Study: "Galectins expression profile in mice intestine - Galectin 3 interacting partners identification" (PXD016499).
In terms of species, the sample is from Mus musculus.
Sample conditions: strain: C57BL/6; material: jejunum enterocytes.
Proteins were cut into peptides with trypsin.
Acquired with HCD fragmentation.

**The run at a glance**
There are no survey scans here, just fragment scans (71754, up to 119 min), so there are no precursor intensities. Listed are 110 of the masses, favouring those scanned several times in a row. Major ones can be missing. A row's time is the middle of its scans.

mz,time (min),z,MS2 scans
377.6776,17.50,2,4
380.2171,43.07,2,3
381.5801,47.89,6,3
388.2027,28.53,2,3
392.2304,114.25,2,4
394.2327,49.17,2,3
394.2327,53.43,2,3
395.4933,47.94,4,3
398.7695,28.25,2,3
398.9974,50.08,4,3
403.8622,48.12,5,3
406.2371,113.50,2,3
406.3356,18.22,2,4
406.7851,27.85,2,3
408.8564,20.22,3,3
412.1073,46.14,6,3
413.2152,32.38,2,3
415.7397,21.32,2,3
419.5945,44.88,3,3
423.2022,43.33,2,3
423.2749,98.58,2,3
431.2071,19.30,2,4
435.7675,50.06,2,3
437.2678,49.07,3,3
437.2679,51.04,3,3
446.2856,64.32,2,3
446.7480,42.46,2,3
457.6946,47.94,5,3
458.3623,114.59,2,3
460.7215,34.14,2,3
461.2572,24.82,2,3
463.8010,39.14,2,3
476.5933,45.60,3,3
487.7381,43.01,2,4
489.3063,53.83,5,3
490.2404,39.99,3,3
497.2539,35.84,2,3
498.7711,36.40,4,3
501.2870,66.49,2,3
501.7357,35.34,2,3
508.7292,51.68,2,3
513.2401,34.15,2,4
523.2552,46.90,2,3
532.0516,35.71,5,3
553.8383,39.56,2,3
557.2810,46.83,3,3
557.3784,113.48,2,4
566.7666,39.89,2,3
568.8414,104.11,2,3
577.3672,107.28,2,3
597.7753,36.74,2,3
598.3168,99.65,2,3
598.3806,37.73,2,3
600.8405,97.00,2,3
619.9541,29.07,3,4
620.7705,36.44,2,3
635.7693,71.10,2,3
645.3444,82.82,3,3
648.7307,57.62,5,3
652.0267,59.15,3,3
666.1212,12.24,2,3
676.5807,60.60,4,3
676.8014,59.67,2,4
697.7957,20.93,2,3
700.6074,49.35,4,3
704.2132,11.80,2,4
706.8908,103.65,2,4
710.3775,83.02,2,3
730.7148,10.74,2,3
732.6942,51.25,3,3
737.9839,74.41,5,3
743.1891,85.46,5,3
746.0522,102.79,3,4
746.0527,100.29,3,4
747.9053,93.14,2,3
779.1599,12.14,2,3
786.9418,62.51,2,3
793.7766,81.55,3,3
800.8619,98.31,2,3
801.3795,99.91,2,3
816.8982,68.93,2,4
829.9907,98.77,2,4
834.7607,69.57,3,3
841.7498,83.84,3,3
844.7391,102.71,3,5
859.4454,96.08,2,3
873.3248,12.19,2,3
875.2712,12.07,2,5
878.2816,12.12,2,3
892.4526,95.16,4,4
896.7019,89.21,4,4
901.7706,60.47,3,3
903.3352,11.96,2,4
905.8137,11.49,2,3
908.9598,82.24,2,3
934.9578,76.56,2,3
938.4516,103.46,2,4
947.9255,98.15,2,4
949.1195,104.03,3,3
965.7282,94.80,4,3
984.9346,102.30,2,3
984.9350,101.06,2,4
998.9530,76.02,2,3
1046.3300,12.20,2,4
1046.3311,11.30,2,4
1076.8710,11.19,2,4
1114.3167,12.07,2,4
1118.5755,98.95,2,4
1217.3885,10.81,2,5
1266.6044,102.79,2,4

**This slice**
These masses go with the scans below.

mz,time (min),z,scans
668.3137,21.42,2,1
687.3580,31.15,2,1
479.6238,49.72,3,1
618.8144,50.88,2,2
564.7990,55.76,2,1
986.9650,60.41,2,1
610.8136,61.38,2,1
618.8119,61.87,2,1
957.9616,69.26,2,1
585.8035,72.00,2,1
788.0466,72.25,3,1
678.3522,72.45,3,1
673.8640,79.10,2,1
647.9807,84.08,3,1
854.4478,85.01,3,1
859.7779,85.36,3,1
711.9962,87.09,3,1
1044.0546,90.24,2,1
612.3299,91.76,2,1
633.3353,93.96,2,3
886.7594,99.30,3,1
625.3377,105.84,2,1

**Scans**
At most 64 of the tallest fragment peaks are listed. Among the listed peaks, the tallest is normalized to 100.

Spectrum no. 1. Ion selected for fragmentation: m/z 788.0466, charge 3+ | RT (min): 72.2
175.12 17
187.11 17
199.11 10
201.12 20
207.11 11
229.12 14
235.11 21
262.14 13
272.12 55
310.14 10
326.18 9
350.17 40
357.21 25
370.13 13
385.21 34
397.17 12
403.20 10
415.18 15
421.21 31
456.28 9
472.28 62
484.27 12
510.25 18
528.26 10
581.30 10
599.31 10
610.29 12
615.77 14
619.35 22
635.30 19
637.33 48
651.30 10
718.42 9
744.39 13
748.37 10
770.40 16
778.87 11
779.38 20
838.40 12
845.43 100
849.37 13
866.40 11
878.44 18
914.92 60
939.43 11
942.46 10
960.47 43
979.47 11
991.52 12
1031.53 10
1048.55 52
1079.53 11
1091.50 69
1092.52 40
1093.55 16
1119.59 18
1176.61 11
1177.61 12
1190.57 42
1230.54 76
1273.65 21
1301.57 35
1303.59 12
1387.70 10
Interpreted peaks:
ion	m/z
y1	175.12
b2	187.11
b3	350.17
b4-H2O	403.20
internal PTES	415.18
b4	421.21
internal PTESIA	599.31
y9++	615.77
y10++	651.30
b14-H2O++	748.37
y6	849.37
y14++	866.40
y15++	914.92
b17-H2O++	960.47
y9	1230.54
y10	1301.57
Likeliest peptide: SVYALPTESIAPFHTC(+57.02)YYSR - good, 90%
Another precursor seems to contribute: STGGPGAGLC(+57.02)VFPLDK (2+), giving y4 472.28, y5 619.35, y6 718.42, y7 878.44, y8 991.52, y9 1048.55, y10 1119.59, y11 1176.61, y14 1387.70

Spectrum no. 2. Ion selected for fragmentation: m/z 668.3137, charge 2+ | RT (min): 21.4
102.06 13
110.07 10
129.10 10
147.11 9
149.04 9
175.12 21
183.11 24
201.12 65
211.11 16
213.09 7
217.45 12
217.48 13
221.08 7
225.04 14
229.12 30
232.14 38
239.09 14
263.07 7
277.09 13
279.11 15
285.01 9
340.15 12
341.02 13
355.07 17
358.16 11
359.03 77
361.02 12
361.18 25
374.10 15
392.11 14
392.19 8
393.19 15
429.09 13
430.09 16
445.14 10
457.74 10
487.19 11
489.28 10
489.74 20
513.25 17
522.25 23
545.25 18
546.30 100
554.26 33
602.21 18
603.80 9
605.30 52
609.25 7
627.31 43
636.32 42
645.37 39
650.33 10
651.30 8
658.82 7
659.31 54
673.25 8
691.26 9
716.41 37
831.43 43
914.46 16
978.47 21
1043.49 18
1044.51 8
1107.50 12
Interpreted peaks:
ion	m/z
a1	102.06
y1	175.12
a2	201.12
b2-H2O	211.11
b2	229.12
y2	232.14
internal M(+15.99)D	263.07
internal EM(+15.99)	277.09
b3-H2O	340.15
b3	358.16
y3	361.18
internal EM(+15.99)D-H2O	374.10
internal EM(+15.99)D	392.11
y9-CH4SO++	457.74
b4-H2O	487.19
y4	489.28
y9++	489.74
y10-H2O++	545.25
y5	546.30
y10++	554.26
b5-H2O	602.21
y11++	603.80
prec-CH4SO++	636.32
y6	645.37
prec-H2O++	659.31
b6-H2O	673.25
b6	691.26
y7	716.41
y8	831.43
y9	978.47
y10	1107.50
Likeliest peptide: EVEM(+15.99)DAVGKEGR - firm, 99%

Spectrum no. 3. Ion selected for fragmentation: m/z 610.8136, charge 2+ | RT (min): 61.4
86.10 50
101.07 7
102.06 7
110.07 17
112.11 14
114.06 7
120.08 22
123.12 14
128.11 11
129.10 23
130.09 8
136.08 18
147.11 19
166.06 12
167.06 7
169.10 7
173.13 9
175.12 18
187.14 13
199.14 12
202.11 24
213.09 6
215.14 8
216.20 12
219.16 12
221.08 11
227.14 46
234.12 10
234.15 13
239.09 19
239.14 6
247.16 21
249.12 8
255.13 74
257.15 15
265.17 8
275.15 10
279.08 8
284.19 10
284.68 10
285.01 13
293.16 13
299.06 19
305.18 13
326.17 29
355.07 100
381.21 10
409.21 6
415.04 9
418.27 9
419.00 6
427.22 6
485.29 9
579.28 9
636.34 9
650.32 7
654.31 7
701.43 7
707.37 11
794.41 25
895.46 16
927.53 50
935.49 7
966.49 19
Interpreted peaks:
ion	m/z
L/I immonium	86.10
a1	112.11
y1-H2O	129.10
y1-NH3	130.09
y1	147.11
a2	227.14
y2	234.15
b2	255.13
y3	305.18
b3	326.17
b4-H2O	409.21
y4	418.27
b4	427.22
y6	636.34
b7-H2O	654.31
y7	707.37
y8	794.41
y9	895.46
y10	966.49
Likeliest peptide: (+26.02)-IDATSASMLASK - good, 85%

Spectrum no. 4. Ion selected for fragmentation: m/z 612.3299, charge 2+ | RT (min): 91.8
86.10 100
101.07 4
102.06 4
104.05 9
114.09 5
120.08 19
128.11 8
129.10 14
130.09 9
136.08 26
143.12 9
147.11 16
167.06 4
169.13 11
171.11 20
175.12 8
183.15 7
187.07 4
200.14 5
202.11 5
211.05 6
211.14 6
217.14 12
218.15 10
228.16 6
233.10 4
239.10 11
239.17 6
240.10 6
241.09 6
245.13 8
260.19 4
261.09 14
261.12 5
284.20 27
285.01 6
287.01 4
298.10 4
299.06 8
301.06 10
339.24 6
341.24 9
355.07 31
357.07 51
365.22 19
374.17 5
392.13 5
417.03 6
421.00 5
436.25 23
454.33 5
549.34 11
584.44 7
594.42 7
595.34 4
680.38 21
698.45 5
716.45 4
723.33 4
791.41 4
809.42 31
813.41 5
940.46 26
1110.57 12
Interpreted peaks:
ion	m/z
L/I immonium	86.10
E immonium	102.06
M immonium	104.05
F immonium	120.08
y1-H2O	129.10
y1-NH3	130.09
a2	143.12
y1	147.11
b2	171.11
y2-H2O	200.14
internal LM-CO	217.14
y2	218.15
internal ME-CO	233.10
internal LM	245.13
internal ME	261.09
b3	284.20
y3	365.22
internal LME	374.17
internal MEM	392.13
y4	436.25
y5	549.34
y6	680.38
y7-H2O	791.41
y7	809.42
y8	940.46
y10	1110.57
Likeliest peptide: LGLMEMIAFAK - firm, 99%

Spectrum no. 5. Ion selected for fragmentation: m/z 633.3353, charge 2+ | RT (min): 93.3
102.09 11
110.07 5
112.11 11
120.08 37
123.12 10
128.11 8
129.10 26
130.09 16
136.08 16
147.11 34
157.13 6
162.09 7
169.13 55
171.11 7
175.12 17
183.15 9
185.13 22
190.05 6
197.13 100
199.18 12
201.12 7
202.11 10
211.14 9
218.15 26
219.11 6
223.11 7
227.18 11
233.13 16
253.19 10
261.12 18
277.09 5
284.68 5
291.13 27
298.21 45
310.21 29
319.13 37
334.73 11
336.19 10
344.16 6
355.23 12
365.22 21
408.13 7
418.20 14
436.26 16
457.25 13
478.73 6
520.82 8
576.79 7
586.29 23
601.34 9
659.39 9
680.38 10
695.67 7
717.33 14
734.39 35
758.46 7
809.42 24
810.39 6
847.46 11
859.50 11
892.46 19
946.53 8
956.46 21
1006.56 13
Against scan 4, this peptide measures about 42.01 Da heavier. Shared peaks include scan 4's y1, y2, y3, y4, y6 and y7.
Interpreted peaks:
ion	m/z
a1	112.11
F immonium	120.08
y1-H2O	129.10
y1-NH3	130.09
y1	147.11
internal IA-CO	157.13
a2	169.13
internal GL	171.11
internal IA	185.13
b2	197.13
y2-NH3	201.12
y2	218.15
internal AF	219.11
internal M(+15.99)E	277.09
b3	310.21
y3	365.22
internal M(+15.99)EM	408.13
y4	436.26
b4	457.25
y8++	478.73
b5	586.29
prec-CH4SO++	601.34
y6	680.38
b6	717.33
y7	809.42
y8-CH4SO	892.46
y8	956.46
Likeliest peptide: (+26.02)-LGLM(+15.99)EMIAFAK - good, 90%

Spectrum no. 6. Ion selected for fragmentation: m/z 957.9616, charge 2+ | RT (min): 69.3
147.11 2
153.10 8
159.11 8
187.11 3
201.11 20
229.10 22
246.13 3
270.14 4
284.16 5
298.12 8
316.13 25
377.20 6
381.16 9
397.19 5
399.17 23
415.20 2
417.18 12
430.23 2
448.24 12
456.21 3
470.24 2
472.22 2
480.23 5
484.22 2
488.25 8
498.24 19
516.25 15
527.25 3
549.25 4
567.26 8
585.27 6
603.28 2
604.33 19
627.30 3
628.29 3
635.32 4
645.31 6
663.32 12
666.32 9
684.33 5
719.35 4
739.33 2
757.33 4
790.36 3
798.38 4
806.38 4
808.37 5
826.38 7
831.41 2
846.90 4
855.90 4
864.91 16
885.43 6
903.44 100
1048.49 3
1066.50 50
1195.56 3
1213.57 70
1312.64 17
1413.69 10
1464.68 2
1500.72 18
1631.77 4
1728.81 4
Interpreted peaks:
ion	m/z
y1	147.11
a2	159.11
b2	187.11
internal PM-CO	201.11
internal PM	229.10
b3	284.16
internal PMS-H2O	298.12
internal PMS	316.13
y3	377.20
b4-H2O	397.19
b4	415.20
internal PMST	417.18
y4-H2O	430.23
y4	448.24
internal PSDGV	456.21
b5-H2O	484.22
internal PMSTV	516.25
internal PSDGVA	527.25
b6-H2O	585.27
b6	603.28
y6	604.33
internal PMSTVF	663.32
b7-H2O	684.33
y7	719.35
y8	806.38
b8-H2O	831.41
y16-H2O++	855.90
y16++	864.91
y9-H2O	885.43
y9	903.44
y10-H2O	1048.49
y10	1066.50
y11-H2O	1195.56
y11	1213.57
y12	1312.64
y13	1413.69
y14	1500.72
y15	1631.77
y16	1728.81
Likeliest peptide: SVPMSTVFYPSDGVATEK - firm, 99%

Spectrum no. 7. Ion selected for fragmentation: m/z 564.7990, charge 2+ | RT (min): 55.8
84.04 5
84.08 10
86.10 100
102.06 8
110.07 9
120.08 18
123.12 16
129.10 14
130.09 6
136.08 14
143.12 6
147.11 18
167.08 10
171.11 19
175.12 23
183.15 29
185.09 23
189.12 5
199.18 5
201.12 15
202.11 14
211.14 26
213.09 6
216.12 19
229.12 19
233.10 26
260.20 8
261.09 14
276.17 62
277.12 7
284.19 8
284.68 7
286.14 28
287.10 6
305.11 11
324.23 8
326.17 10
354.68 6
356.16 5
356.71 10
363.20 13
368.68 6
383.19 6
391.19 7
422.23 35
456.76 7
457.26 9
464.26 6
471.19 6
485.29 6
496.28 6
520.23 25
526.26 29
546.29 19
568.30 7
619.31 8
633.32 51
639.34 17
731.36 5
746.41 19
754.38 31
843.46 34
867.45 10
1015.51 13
Interpreted peaks:
ion	m/z
E-H2O immonium	84.04
L/I immonium	86.10
E immonium	102.06
a2	143.12
b2	171.11
y1	175.12
internal PL-CO	183.15
internal DP-CO	185.09
internal PL	211.14
internal DP	213.09
y2	276.17
b3	286.14
internal PLL	324.23
internal DPL	326.17
b4	383.19
y3	391.19
y7++	422.23
b5	496.28
y4	520.23
internal PLLED	568.30
y5	633.32
y6	746.41
y7	843.46
y9	1015.51
Likeliest peptide: LGDPLLEDTR - firm, 99%

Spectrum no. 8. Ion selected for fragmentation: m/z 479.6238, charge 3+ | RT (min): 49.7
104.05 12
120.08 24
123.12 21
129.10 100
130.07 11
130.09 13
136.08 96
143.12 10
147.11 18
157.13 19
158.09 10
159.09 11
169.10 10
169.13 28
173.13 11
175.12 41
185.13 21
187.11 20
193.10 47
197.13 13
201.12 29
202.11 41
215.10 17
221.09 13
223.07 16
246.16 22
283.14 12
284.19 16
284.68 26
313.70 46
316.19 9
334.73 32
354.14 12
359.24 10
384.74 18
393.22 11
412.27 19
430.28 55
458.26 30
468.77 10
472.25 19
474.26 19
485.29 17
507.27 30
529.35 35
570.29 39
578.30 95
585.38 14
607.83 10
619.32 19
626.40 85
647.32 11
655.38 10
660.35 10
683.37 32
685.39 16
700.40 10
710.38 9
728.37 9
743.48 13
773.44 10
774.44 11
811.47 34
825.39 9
Interpreted peaks:
ion	m/z
y1-NH3	158.09
y1	175.12
y2	246.16
y6++	313.70
y3	359.24
y4	430.28
y5	529.35
b4	570.29
y6	626.40
a5	655.38
b5	683.37
b6	811.47
Likeliest peptide: (+42.01)-LREELKPVALAR - fair, 75%

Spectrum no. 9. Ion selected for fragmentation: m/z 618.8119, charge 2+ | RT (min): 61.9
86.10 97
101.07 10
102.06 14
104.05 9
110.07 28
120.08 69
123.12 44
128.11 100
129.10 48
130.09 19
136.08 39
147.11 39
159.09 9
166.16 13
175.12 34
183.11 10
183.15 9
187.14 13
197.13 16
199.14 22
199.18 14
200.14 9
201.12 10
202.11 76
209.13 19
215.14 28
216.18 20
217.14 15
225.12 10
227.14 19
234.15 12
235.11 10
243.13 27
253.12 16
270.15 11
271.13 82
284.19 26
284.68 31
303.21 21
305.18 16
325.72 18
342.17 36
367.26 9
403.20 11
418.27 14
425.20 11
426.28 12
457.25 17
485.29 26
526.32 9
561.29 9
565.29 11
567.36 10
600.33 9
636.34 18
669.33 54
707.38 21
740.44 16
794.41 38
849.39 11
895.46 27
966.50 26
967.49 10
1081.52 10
Compared with scan 3, the neutral mass is about 16.00 Da heavier. Shared peaks include that scan's y2, y3, y4, y6, y7, y8, y9 and y10. Moved by the same mass: that scan's b2 to 271.13, b3 to 342.17.
Interpreted peaks:
ion	m/z
L/I immonium	86.10
M immonium	104.05
a1	128.11
y1-H2O	129.10
y1-NH3	130.09
y1	147.11
y2	234.15
a2	243.13
b2-H2O	253.12
b2	271.13
y3	305.18
b3	342.17
internal ASML	403.20
y4	418.27
b4-H2O	425.20
y6	636.34
y7	707.38
y8	794.41
y9	895.46
y10	966.50
y11	1081.52
Likeliest peptide: (+42.01)-IDATSASMLASK - good, 90%

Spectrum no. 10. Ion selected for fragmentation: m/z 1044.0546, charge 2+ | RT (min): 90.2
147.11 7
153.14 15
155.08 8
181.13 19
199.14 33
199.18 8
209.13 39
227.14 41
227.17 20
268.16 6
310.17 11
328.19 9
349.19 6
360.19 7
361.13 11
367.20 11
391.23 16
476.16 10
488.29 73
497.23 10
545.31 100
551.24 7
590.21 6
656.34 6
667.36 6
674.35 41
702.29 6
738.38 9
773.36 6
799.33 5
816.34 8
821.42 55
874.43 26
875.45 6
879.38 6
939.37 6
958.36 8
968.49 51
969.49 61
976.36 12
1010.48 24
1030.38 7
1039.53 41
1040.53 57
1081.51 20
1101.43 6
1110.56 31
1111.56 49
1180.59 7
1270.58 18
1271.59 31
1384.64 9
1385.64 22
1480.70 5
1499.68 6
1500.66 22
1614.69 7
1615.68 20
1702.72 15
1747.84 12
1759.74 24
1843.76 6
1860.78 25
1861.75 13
Interpreted peaks:
ion	m/z
a2	199.18
b2	227.17
y17++	874.43
b19-H2O++	969.49
y9	1010.48
y10	1081.51
y11	1180.59
y14	1480.70
y17	1747.84
Likeliest peptide: ILIPGINDAVAPVTDEEHAL - fair, 80%

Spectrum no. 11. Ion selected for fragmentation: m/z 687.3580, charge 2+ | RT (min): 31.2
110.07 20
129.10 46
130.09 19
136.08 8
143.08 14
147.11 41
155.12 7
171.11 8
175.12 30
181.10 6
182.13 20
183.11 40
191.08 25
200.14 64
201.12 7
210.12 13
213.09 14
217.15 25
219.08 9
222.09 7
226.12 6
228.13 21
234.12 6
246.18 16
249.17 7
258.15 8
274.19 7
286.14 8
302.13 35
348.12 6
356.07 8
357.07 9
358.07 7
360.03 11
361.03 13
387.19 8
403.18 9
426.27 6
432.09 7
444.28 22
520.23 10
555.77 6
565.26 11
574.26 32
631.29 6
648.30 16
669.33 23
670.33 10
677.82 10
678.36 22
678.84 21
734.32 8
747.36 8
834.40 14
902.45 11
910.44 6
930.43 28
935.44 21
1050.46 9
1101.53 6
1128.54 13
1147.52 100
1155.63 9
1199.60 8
Interpreted peaks:
ion	m/z
y1-H2O	129.10
y1-NH3	130.09
y1	147.11
a2	191.08
b2	219.08
y2	246.18
b3	348.12
y4-H2O	426.27
y4	444.28
b10-H2O++	555.77
prec-H2O++	678.36
prec-NH3++	678.84
b6	734.32
b8	930.43
b10	1128.54
y10	1155.63
Likeliest peptide: SMEETRPVPTVK - firm, 98%
Another precursor seems to contribute: QVPDTSVQETDR (2+), giving y1 175.12, b2 228.13, y4 520.23, y5 648.30, y6 747.36, y7 834.40, y8 935.44, y10 1147.52

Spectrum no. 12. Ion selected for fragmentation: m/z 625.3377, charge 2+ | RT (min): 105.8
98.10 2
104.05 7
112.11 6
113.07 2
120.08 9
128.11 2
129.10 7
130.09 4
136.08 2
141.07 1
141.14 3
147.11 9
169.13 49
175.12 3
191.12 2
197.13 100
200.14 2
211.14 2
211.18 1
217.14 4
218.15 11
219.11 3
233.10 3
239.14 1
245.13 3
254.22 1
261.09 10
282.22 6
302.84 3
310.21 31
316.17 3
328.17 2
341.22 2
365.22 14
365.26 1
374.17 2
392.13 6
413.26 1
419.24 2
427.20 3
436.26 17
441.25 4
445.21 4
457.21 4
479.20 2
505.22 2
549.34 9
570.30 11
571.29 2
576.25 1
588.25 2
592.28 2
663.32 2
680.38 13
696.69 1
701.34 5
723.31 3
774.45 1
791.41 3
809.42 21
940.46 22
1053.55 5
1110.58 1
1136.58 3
Against scan 5, this peptide measures about 16.00 Da lighter. The peaks in common include that scan's b2, b3, y1, y2, y3, y4, y6 and y7. Shifted by that mass: that scan's b4 to 441.25, b5 to 570.30, b6 to 701.34, y8 to 940.46.
Interpreted peaks:
ion	m/z
M immonium	104.05
a1	112.11
F immonium	120.08
y1-H2O	129.10
y1-NH3	130.09
y1	147.11
a2	169.13
internal AF-CO	191.12
b2	197.13
y2-H2O	200.14
internal LM-CO	217.14
y2	218.15
internal AF	219.11
internal ME-CO	233.10
internal LM	245.13
internal ME	261.09
a3	282.22
b3	310.21
internal MIA	316.17
y3	365.22
internal LME	374.17
internal MEM	392.13
a4	413.26
y4	436.26
b4	441.25
internal EMIA	445.21
internal LMEM	505.22
y5	549.34
b5	570.30
y6	680.38
b6	701.34
y7-H2O	791.41
y7	809.42
y8	940.46
y9	1053.55
y10	1110.58
Likeliest peptide: (+26.02)-LGLMEMIAFAK - good, 90%

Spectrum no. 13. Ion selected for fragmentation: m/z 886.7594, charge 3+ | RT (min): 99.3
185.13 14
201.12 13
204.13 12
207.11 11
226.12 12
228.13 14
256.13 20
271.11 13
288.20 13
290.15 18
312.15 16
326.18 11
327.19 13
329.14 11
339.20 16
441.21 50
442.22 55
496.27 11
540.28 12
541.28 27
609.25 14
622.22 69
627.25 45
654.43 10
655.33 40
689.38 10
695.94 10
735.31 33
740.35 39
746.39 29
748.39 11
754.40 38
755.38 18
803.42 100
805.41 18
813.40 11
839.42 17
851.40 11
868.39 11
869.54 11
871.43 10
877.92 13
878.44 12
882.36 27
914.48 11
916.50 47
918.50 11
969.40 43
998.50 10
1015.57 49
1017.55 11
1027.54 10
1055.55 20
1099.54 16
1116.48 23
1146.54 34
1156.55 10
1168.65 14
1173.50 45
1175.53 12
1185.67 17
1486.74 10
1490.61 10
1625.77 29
Interpreted peaks:
ion	m/z
b2	185.13
y2	290.15
y5	622.22
y6	735.31
y7	882.36
y8	969.40
b9	1055.55
y9	1116.48
b10	1168.65
y10	1173.50
y13	1490.61
Likeliest peptide: AITPLHQFFLDTTGFSFLGC(+57.02)DDR - good, 90%

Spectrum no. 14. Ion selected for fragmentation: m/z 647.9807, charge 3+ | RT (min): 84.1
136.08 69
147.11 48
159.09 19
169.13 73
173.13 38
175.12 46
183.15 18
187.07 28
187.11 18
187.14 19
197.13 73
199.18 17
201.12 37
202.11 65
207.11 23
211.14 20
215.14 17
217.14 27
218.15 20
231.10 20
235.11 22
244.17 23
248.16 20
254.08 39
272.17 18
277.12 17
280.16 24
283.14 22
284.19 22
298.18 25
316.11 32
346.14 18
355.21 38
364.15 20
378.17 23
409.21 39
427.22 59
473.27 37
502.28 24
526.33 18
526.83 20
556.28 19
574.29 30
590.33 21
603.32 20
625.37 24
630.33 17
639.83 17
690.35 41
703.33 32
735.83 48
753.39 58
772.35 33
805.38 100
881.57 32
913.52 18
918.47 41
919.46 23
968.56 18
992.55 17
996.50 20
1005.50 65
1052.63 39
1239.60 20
Interpreted peaks:
ion	m/z
y1	147.11
a2	169.13
b2	197.13
y2-NH3	201.12
internal SF-CO	207.11
y2	218.15
internal TE	231.10
internal SF	235.11
internal EF	277.12
b3-H2O	280.16
b3	298.18
internal FES-H2O	346.14
y3	355.21
internal FES	364.15
internal TEF	378.17
b4-H2O	409.21
b4	427.22
y4	502.28
b5-H2O	556.28
b5	574.29
y5	603.32
y6	690.35
b6	703.33
b7-H2O	772.35
y7	805.38
y8	918.47
y9	1005.50
y11	1239.60
Likeliest peptide: (+26.02)-VATEFESFSLDSTFHAK - good, 90%

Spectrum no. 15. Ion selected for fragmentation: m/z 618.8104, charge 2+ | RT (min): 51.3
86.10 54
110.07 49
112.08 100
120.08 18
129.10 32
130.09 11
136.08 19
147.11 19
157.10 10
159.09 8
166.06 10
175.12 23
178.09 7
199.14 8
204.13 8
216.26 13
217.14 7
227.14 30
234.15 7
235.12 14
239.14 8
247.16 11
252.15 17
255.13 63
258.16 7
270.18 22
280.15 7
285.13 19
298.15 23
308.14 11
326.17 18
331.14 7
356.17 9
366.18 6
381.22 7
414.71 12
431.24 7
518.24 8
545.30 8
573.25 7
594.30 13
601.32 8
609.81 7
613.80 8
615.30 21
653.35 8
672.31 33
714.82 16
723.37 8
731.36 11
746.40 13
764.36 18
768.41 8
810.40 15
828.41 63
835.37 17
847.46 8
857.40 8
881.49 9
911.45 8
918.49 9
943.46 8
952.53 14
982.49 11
Relative to scan 3, the neutral mass is about 15.99 Da heavier. Shared peaks include scan 3's b2, b3, y1 and y2. Moved by the same mass: that scan's y7 to 723.37, y8 to 810.40, y9 to 911.45, y10 to 982.49.
Interpreted peaks:
ion	m/z
L/I immonium	86.10
y1-H2O	129.10
y1-NH3	130.09
y1	147.11
a2	227.14
y2	234.15
b2	255.13
b3	326.17
b7	672.31
y7	723.37
y8-CH4SO	746.40
y8	810.40
y9-CH4SO	847.46
y9	911.45
y10	982.49
Likeliest peptide: (+26.02)-IDATSASM(+15.99)LASK - good, 85%

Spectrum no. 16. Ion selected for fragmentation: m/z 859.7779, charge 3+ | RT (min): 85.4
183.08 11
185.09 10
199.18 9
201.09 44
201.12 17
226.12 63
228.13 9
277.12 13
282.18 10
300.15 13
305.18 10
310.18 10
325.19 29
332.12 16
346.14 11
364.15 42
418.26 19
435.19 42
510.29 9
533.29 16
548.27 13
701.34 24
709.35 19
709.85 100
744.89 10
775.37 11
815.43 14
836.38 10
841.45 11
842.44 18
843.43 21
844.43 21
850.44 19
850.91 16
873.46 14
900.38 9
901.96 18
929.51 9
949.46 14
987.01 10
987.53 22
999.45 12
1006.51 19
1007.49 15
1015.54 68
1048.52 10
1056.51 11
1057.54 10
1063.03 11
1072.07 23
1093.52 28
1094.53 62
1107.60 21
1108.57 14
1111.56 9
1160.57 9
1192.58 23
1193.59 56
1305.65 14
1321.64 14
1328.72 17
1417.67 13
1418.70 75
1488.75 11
Interpreted peaks:
ion	m/z
b2-H2O	183.08
b2	201.09
y4-NH3++	201.12
internal LGG	228.13
y3	305.18
b3-H2O	346.14
b3	364.15
y4	418.26
b4	435.19
y5	533.29
b5	548.27
y13++	744.89
b17-NH3++	850.91
y16++	873.46
y17++	901.96
y19++	987.01
y20-H2O++	1006.51
y20++	1015.54
y21++	1072.07
y22++	1107.60
y12	1328.72
y13	1488.75
Likeliest peptide: (+42.01)-SAYALGGLGSGIC(+57.02)PNKETLIDLGTK - good, 85%

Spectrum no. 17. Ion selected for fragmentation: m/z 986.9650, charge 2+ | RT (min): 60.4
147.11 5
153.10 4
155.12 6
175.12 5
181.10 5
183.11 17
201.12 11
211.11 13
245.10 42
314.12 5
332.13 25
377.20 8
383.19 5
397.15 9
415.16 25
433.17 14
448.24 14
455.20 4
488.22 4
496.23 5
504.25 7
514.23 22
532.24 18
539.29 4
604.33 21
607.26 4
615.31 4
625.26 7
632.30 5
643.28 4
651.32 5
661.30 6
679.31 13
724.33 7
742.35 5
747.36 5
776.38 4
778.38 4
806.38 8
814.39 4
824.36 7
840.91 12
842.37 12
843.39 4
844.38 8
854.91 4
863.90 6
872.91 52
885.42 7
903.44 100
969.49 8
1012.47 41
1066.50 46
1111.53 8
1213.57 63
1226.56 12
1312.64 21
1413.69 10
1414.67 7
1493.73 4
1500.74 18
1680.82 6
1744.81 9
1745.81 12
Compared with scan 6, the neutral mass is about 58.01 Da heavier. Shared peaks include that scan's y6, y8, y9, y10, y11, y12, y13 and y14.
Interpreted peaks:
ion	m/z
y1	147.11
a2	201.12
b2-H2O	211.11
internal PM(+15.99)	245.10
internal PM(+15.99)S-H2O	314.12
internal PM(+15.99)S	332.13
y3	377.20
internal PM(+15.99)ST	433.17
y4	448.24
b4-H2O	455.20
internal PM(+15.99)STV	532.24
y6	604.33
b6-H2O	643.28
internal PM(+15.99)STVF	679.31
b7-H2O	742.35
y8	806.38
y16-CH4SO++	840.91
y16-H2O++	863.90
y16++	872.91
y9-H2O	885.42
y9	903.44
y10	1066.50
y11	1213.57
y12	1312.64
y13	1413.69
y14	1500.74
y16-CH4SO	1680.82
y16	1744.81
y16 isotope	1745.81
Likeliest peptide: (+42.01)-SVPM(+15.99)STVFYPSDGVATEK - fair, 75%; else (+42.01)-SVP(+15.99)MSTVFYPSDGVATEK - speculative, 5%

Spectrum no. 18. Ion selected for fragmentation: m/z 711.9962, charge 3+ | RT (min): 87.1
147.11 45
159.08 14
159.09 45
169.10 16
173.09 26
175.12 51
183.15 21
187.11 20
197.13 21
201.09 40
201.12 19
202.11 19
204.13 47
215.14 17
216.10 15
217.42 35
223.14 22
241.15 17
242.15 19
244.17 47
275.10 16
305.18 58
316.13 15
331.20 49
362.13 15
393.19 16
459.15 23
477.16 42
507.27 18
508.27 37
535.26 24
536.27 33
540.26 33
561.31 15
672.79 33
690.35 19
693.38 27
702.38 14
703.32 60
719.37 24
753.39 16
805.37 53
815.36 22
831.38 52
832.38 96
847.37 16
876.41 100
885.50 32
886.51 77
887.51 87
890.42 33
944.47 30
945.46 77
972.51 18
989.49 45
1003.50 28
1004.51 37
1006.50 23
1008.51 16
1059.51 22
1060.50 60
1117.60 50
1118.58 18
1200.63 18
Interpreted peaks:
ion	m/z
y1	147.11
W immonium	159.09
a2	173.09
b2	201.09
y2	244.17
internal GNSG	316.13
y3	331.20
y5	561.31
y6	690.35
y7	805.37
y8	876.41
y9	989.49
Likeliest peptide: AELGNSGDWSQIADEVMSPK - good, 90%

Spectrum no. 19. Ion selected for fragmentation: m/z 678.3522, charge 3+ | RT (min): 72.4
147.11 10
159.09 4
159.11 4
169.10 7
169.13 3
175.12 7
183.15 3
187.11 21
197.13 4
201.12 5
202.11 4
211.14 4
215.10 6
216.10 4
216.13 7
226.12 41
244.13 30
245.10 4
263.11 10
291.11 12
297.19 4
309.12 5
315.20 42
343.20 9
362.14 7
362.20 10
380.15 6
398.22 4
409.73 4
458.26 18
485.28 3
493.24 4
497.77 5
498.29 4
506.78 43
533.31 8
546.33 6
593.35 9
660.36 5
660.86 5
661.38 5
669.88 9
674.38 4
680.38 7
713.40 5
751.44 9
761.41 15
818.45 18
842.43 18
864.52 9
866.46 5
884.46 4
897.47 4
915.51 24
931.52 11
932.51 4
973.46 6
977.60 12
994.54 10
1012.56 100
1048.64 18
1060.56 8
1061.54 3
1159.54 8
Interpreted peaks:
ion	m/z
y1	147.11
y3	362.20
y4-NH3	458.26
y5	546.33
y6	674.38
b6	713.40
y7	761.41
b7	842.43
y9	931.52
b8	973.46
y10	1060.56
b10	1159.54
Likeliest peptide: LRDISQEMEGLSQALSQK - firm, 99%
Another precursor seems to contribute: VSGVPPPQIFWK (2+), giving b2 187.11, b3 244.13, b4 343.20, y6 818.45, y7 915.51, y8 1012.56

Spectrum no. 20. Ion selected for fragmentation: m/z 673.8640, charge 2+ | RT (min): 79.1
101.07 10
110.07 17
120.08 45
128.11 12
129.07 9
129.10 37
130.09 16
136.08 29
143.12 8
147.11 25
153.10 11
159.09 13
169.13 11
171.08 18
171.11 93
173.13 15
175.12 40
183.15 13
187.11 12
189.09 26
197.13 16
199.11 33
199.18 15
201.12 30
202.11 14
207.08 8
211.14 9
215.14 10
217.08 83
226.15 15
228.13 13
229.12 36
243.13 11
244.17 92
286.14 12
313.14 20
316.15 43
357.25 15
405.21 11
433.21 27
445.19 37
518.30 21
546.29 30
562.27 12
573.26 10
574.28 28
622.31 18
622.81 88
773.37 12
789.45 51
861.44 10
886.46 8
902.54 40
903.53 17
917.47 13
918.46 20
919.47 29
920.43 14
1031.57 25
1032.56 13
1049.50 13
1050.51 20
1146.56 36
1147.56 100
Interpreted peaks:
ion	m/z
F immonium	120.08
y1-H2O	129.10
y1-NH3	130.09
y1	147.11
a2	189.09
b2	217.08
y2-H2O	226.15
y2	244.17
internal IN(+0.98)G	286.14
b3	316.15
y3	357.25
internal N(+0.98)GLF	433.21
b4	445.19
y7	789.45
y8	902.54
y9	1031.57
Likeliest peptide: TDVEIN(+0.98)GLFIPK - good, 90%

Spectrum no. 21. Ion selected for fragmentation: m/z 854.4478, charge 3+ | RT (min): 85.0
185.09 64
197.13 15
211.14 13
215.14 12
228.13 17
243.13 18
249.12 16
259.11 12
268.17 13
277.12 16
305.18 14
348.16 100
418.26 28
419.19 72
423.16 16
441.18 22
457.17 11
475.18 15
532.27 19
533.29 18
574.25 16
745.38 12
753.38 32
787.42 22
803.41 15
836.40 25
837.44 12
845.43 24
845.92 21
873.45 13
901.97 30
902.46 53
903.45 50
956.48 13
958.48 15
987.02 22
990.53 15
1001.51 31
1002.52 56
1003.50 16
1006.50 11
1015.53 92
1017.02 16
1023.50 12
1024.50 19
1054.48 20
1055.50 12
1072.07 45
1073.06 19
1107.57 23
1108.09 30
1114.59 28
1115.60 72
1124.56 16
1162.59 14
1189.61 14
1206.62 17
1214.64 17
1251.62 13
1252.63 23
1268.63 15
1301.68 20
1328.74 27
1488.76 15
Relative to scan 16, this peptide measures about 15.99 Da lighter. The peaks in common include scan 16's y12, y13, y16++, y17++, y19++, y20++, y21++ and y22++. Moved by the same mass: scan 16's b2 to 185.09, b3 to 348.16, b4 to 419.19, b5 to 532.27.
Interpreted peaks:
ion	m/z
b2	185.09
internal TL-H2O	197.13
internal TL	215.14
internal LGG	228.13
y3	305.18
b3	348.16
y4	418.26
b4	419.19
b5	532.27
y5	533.29
y16++	873.45
y17++	901.97
b10	903.45
b19++	958.48
y19++	987.02
b20-NH3++	1006.50
y20++	1015.53
y21++	1072.07
y22++	1107.57
y11-NH3	1214.64
y12	1328.74
y13	1488.76
Likeliest peptide: (+26.02)-SAYALGGLGSGIC(+57.02)PNKETLIDLGTK - fair, 80%

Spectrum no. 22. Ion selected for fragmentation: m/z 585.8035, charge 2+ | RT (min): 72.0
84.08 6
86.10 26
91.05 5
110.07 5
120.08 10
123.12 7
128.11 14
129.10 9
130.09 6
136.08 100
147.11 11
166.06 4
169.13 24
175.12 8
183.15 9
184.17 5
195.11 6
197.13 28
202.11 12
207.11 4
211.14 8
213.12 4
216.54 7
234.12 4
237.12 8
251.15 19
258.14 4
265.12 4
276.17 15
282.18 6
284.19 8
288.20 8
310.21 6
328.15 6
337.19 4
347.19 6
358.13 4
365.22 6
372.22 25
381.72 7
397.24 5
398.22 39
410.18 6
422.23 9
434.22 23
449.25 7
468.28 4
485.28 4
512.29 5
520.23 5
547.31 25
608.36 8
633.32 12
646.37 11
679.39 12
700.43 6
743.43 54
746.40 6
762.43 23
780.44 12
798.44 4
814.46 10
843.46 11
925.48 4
Against scan 7, the neutral mass is about 42.01 Da heavier. Recurring here: scan 7's y1, y2, y4, y5, y6, y7 and y7++. Moved by the same mass: that scan's b2 to 213.12, b3 to 328.15.
Interpreted peaks:
ion	m/z
L/I immonium	86.10
a1	128.11
y1	175.12
b2-H2O	195.11
b2	213.12
y2	276.17
b3	328.15
y7++	422.23
y4	520.23
y5	633.32
y6	746.40
y7	843.46
Likeliest peptide: (+42.01)-LGDPLLEDTR - fair, 65%

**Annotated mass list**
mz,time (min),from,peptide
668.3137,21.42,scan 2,EVEM(+15.99)DAVGKEGR
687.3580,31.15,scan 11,SMEETRPVPTVK
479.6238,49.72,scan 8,(+42.01)-LREELKPVALAR (uncertain)
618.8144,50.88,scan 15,(+26.02)-IDATSASM(+15.99)LASK
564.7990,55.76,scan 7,LGDPLLEDTR
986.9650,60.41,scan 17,(+42.01)-SVPM(+15.99)STVFYPSDGVATEK (uncertain)
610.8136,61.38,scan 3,(+26.02)-IDATSASMLASK
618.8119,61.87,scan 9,(+42.01)-IDATSASMLASK
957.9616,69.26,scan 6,SVPMSTVFYPSDGVATEK
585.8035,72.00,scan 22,(+42.01)-LGDPLLEDTR (uncertain)
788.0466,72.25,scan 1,SVYALPTESIAPFHTC(+57.02)YYSR
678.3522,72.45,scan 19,LRDISQEMEGLSQALSQK
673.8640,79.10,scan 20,TDVEIN(+0.98)GLFIPK
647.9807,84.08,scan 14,(+26.02)-VATEFESFSLDSTFHAK
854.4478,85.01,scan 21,(+26.02)-SAYALGGLGSGIC(+57.02)PNKETLIDLGTK (uncertain)
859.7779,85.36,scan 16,(+42.01)-SAYALGGLGSGIC(+57.02)PNKETLIDLGTK
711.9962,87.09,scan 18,AELGNSGDWSQIADEVMSPK
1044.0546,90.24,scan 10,ILIPGINDAVAPVTDEEHAL (uncertain)
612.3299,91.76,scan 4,LGLMEMIAFAK
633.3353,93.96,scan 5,(+26.02)-LGLM(+15.99)EMIAFAK
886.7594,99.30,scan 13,AITPLHQFFLDTTGFSFLGC(+57.02)DDR
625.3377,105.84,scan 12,(+26.02)-LGLMEMIAFAK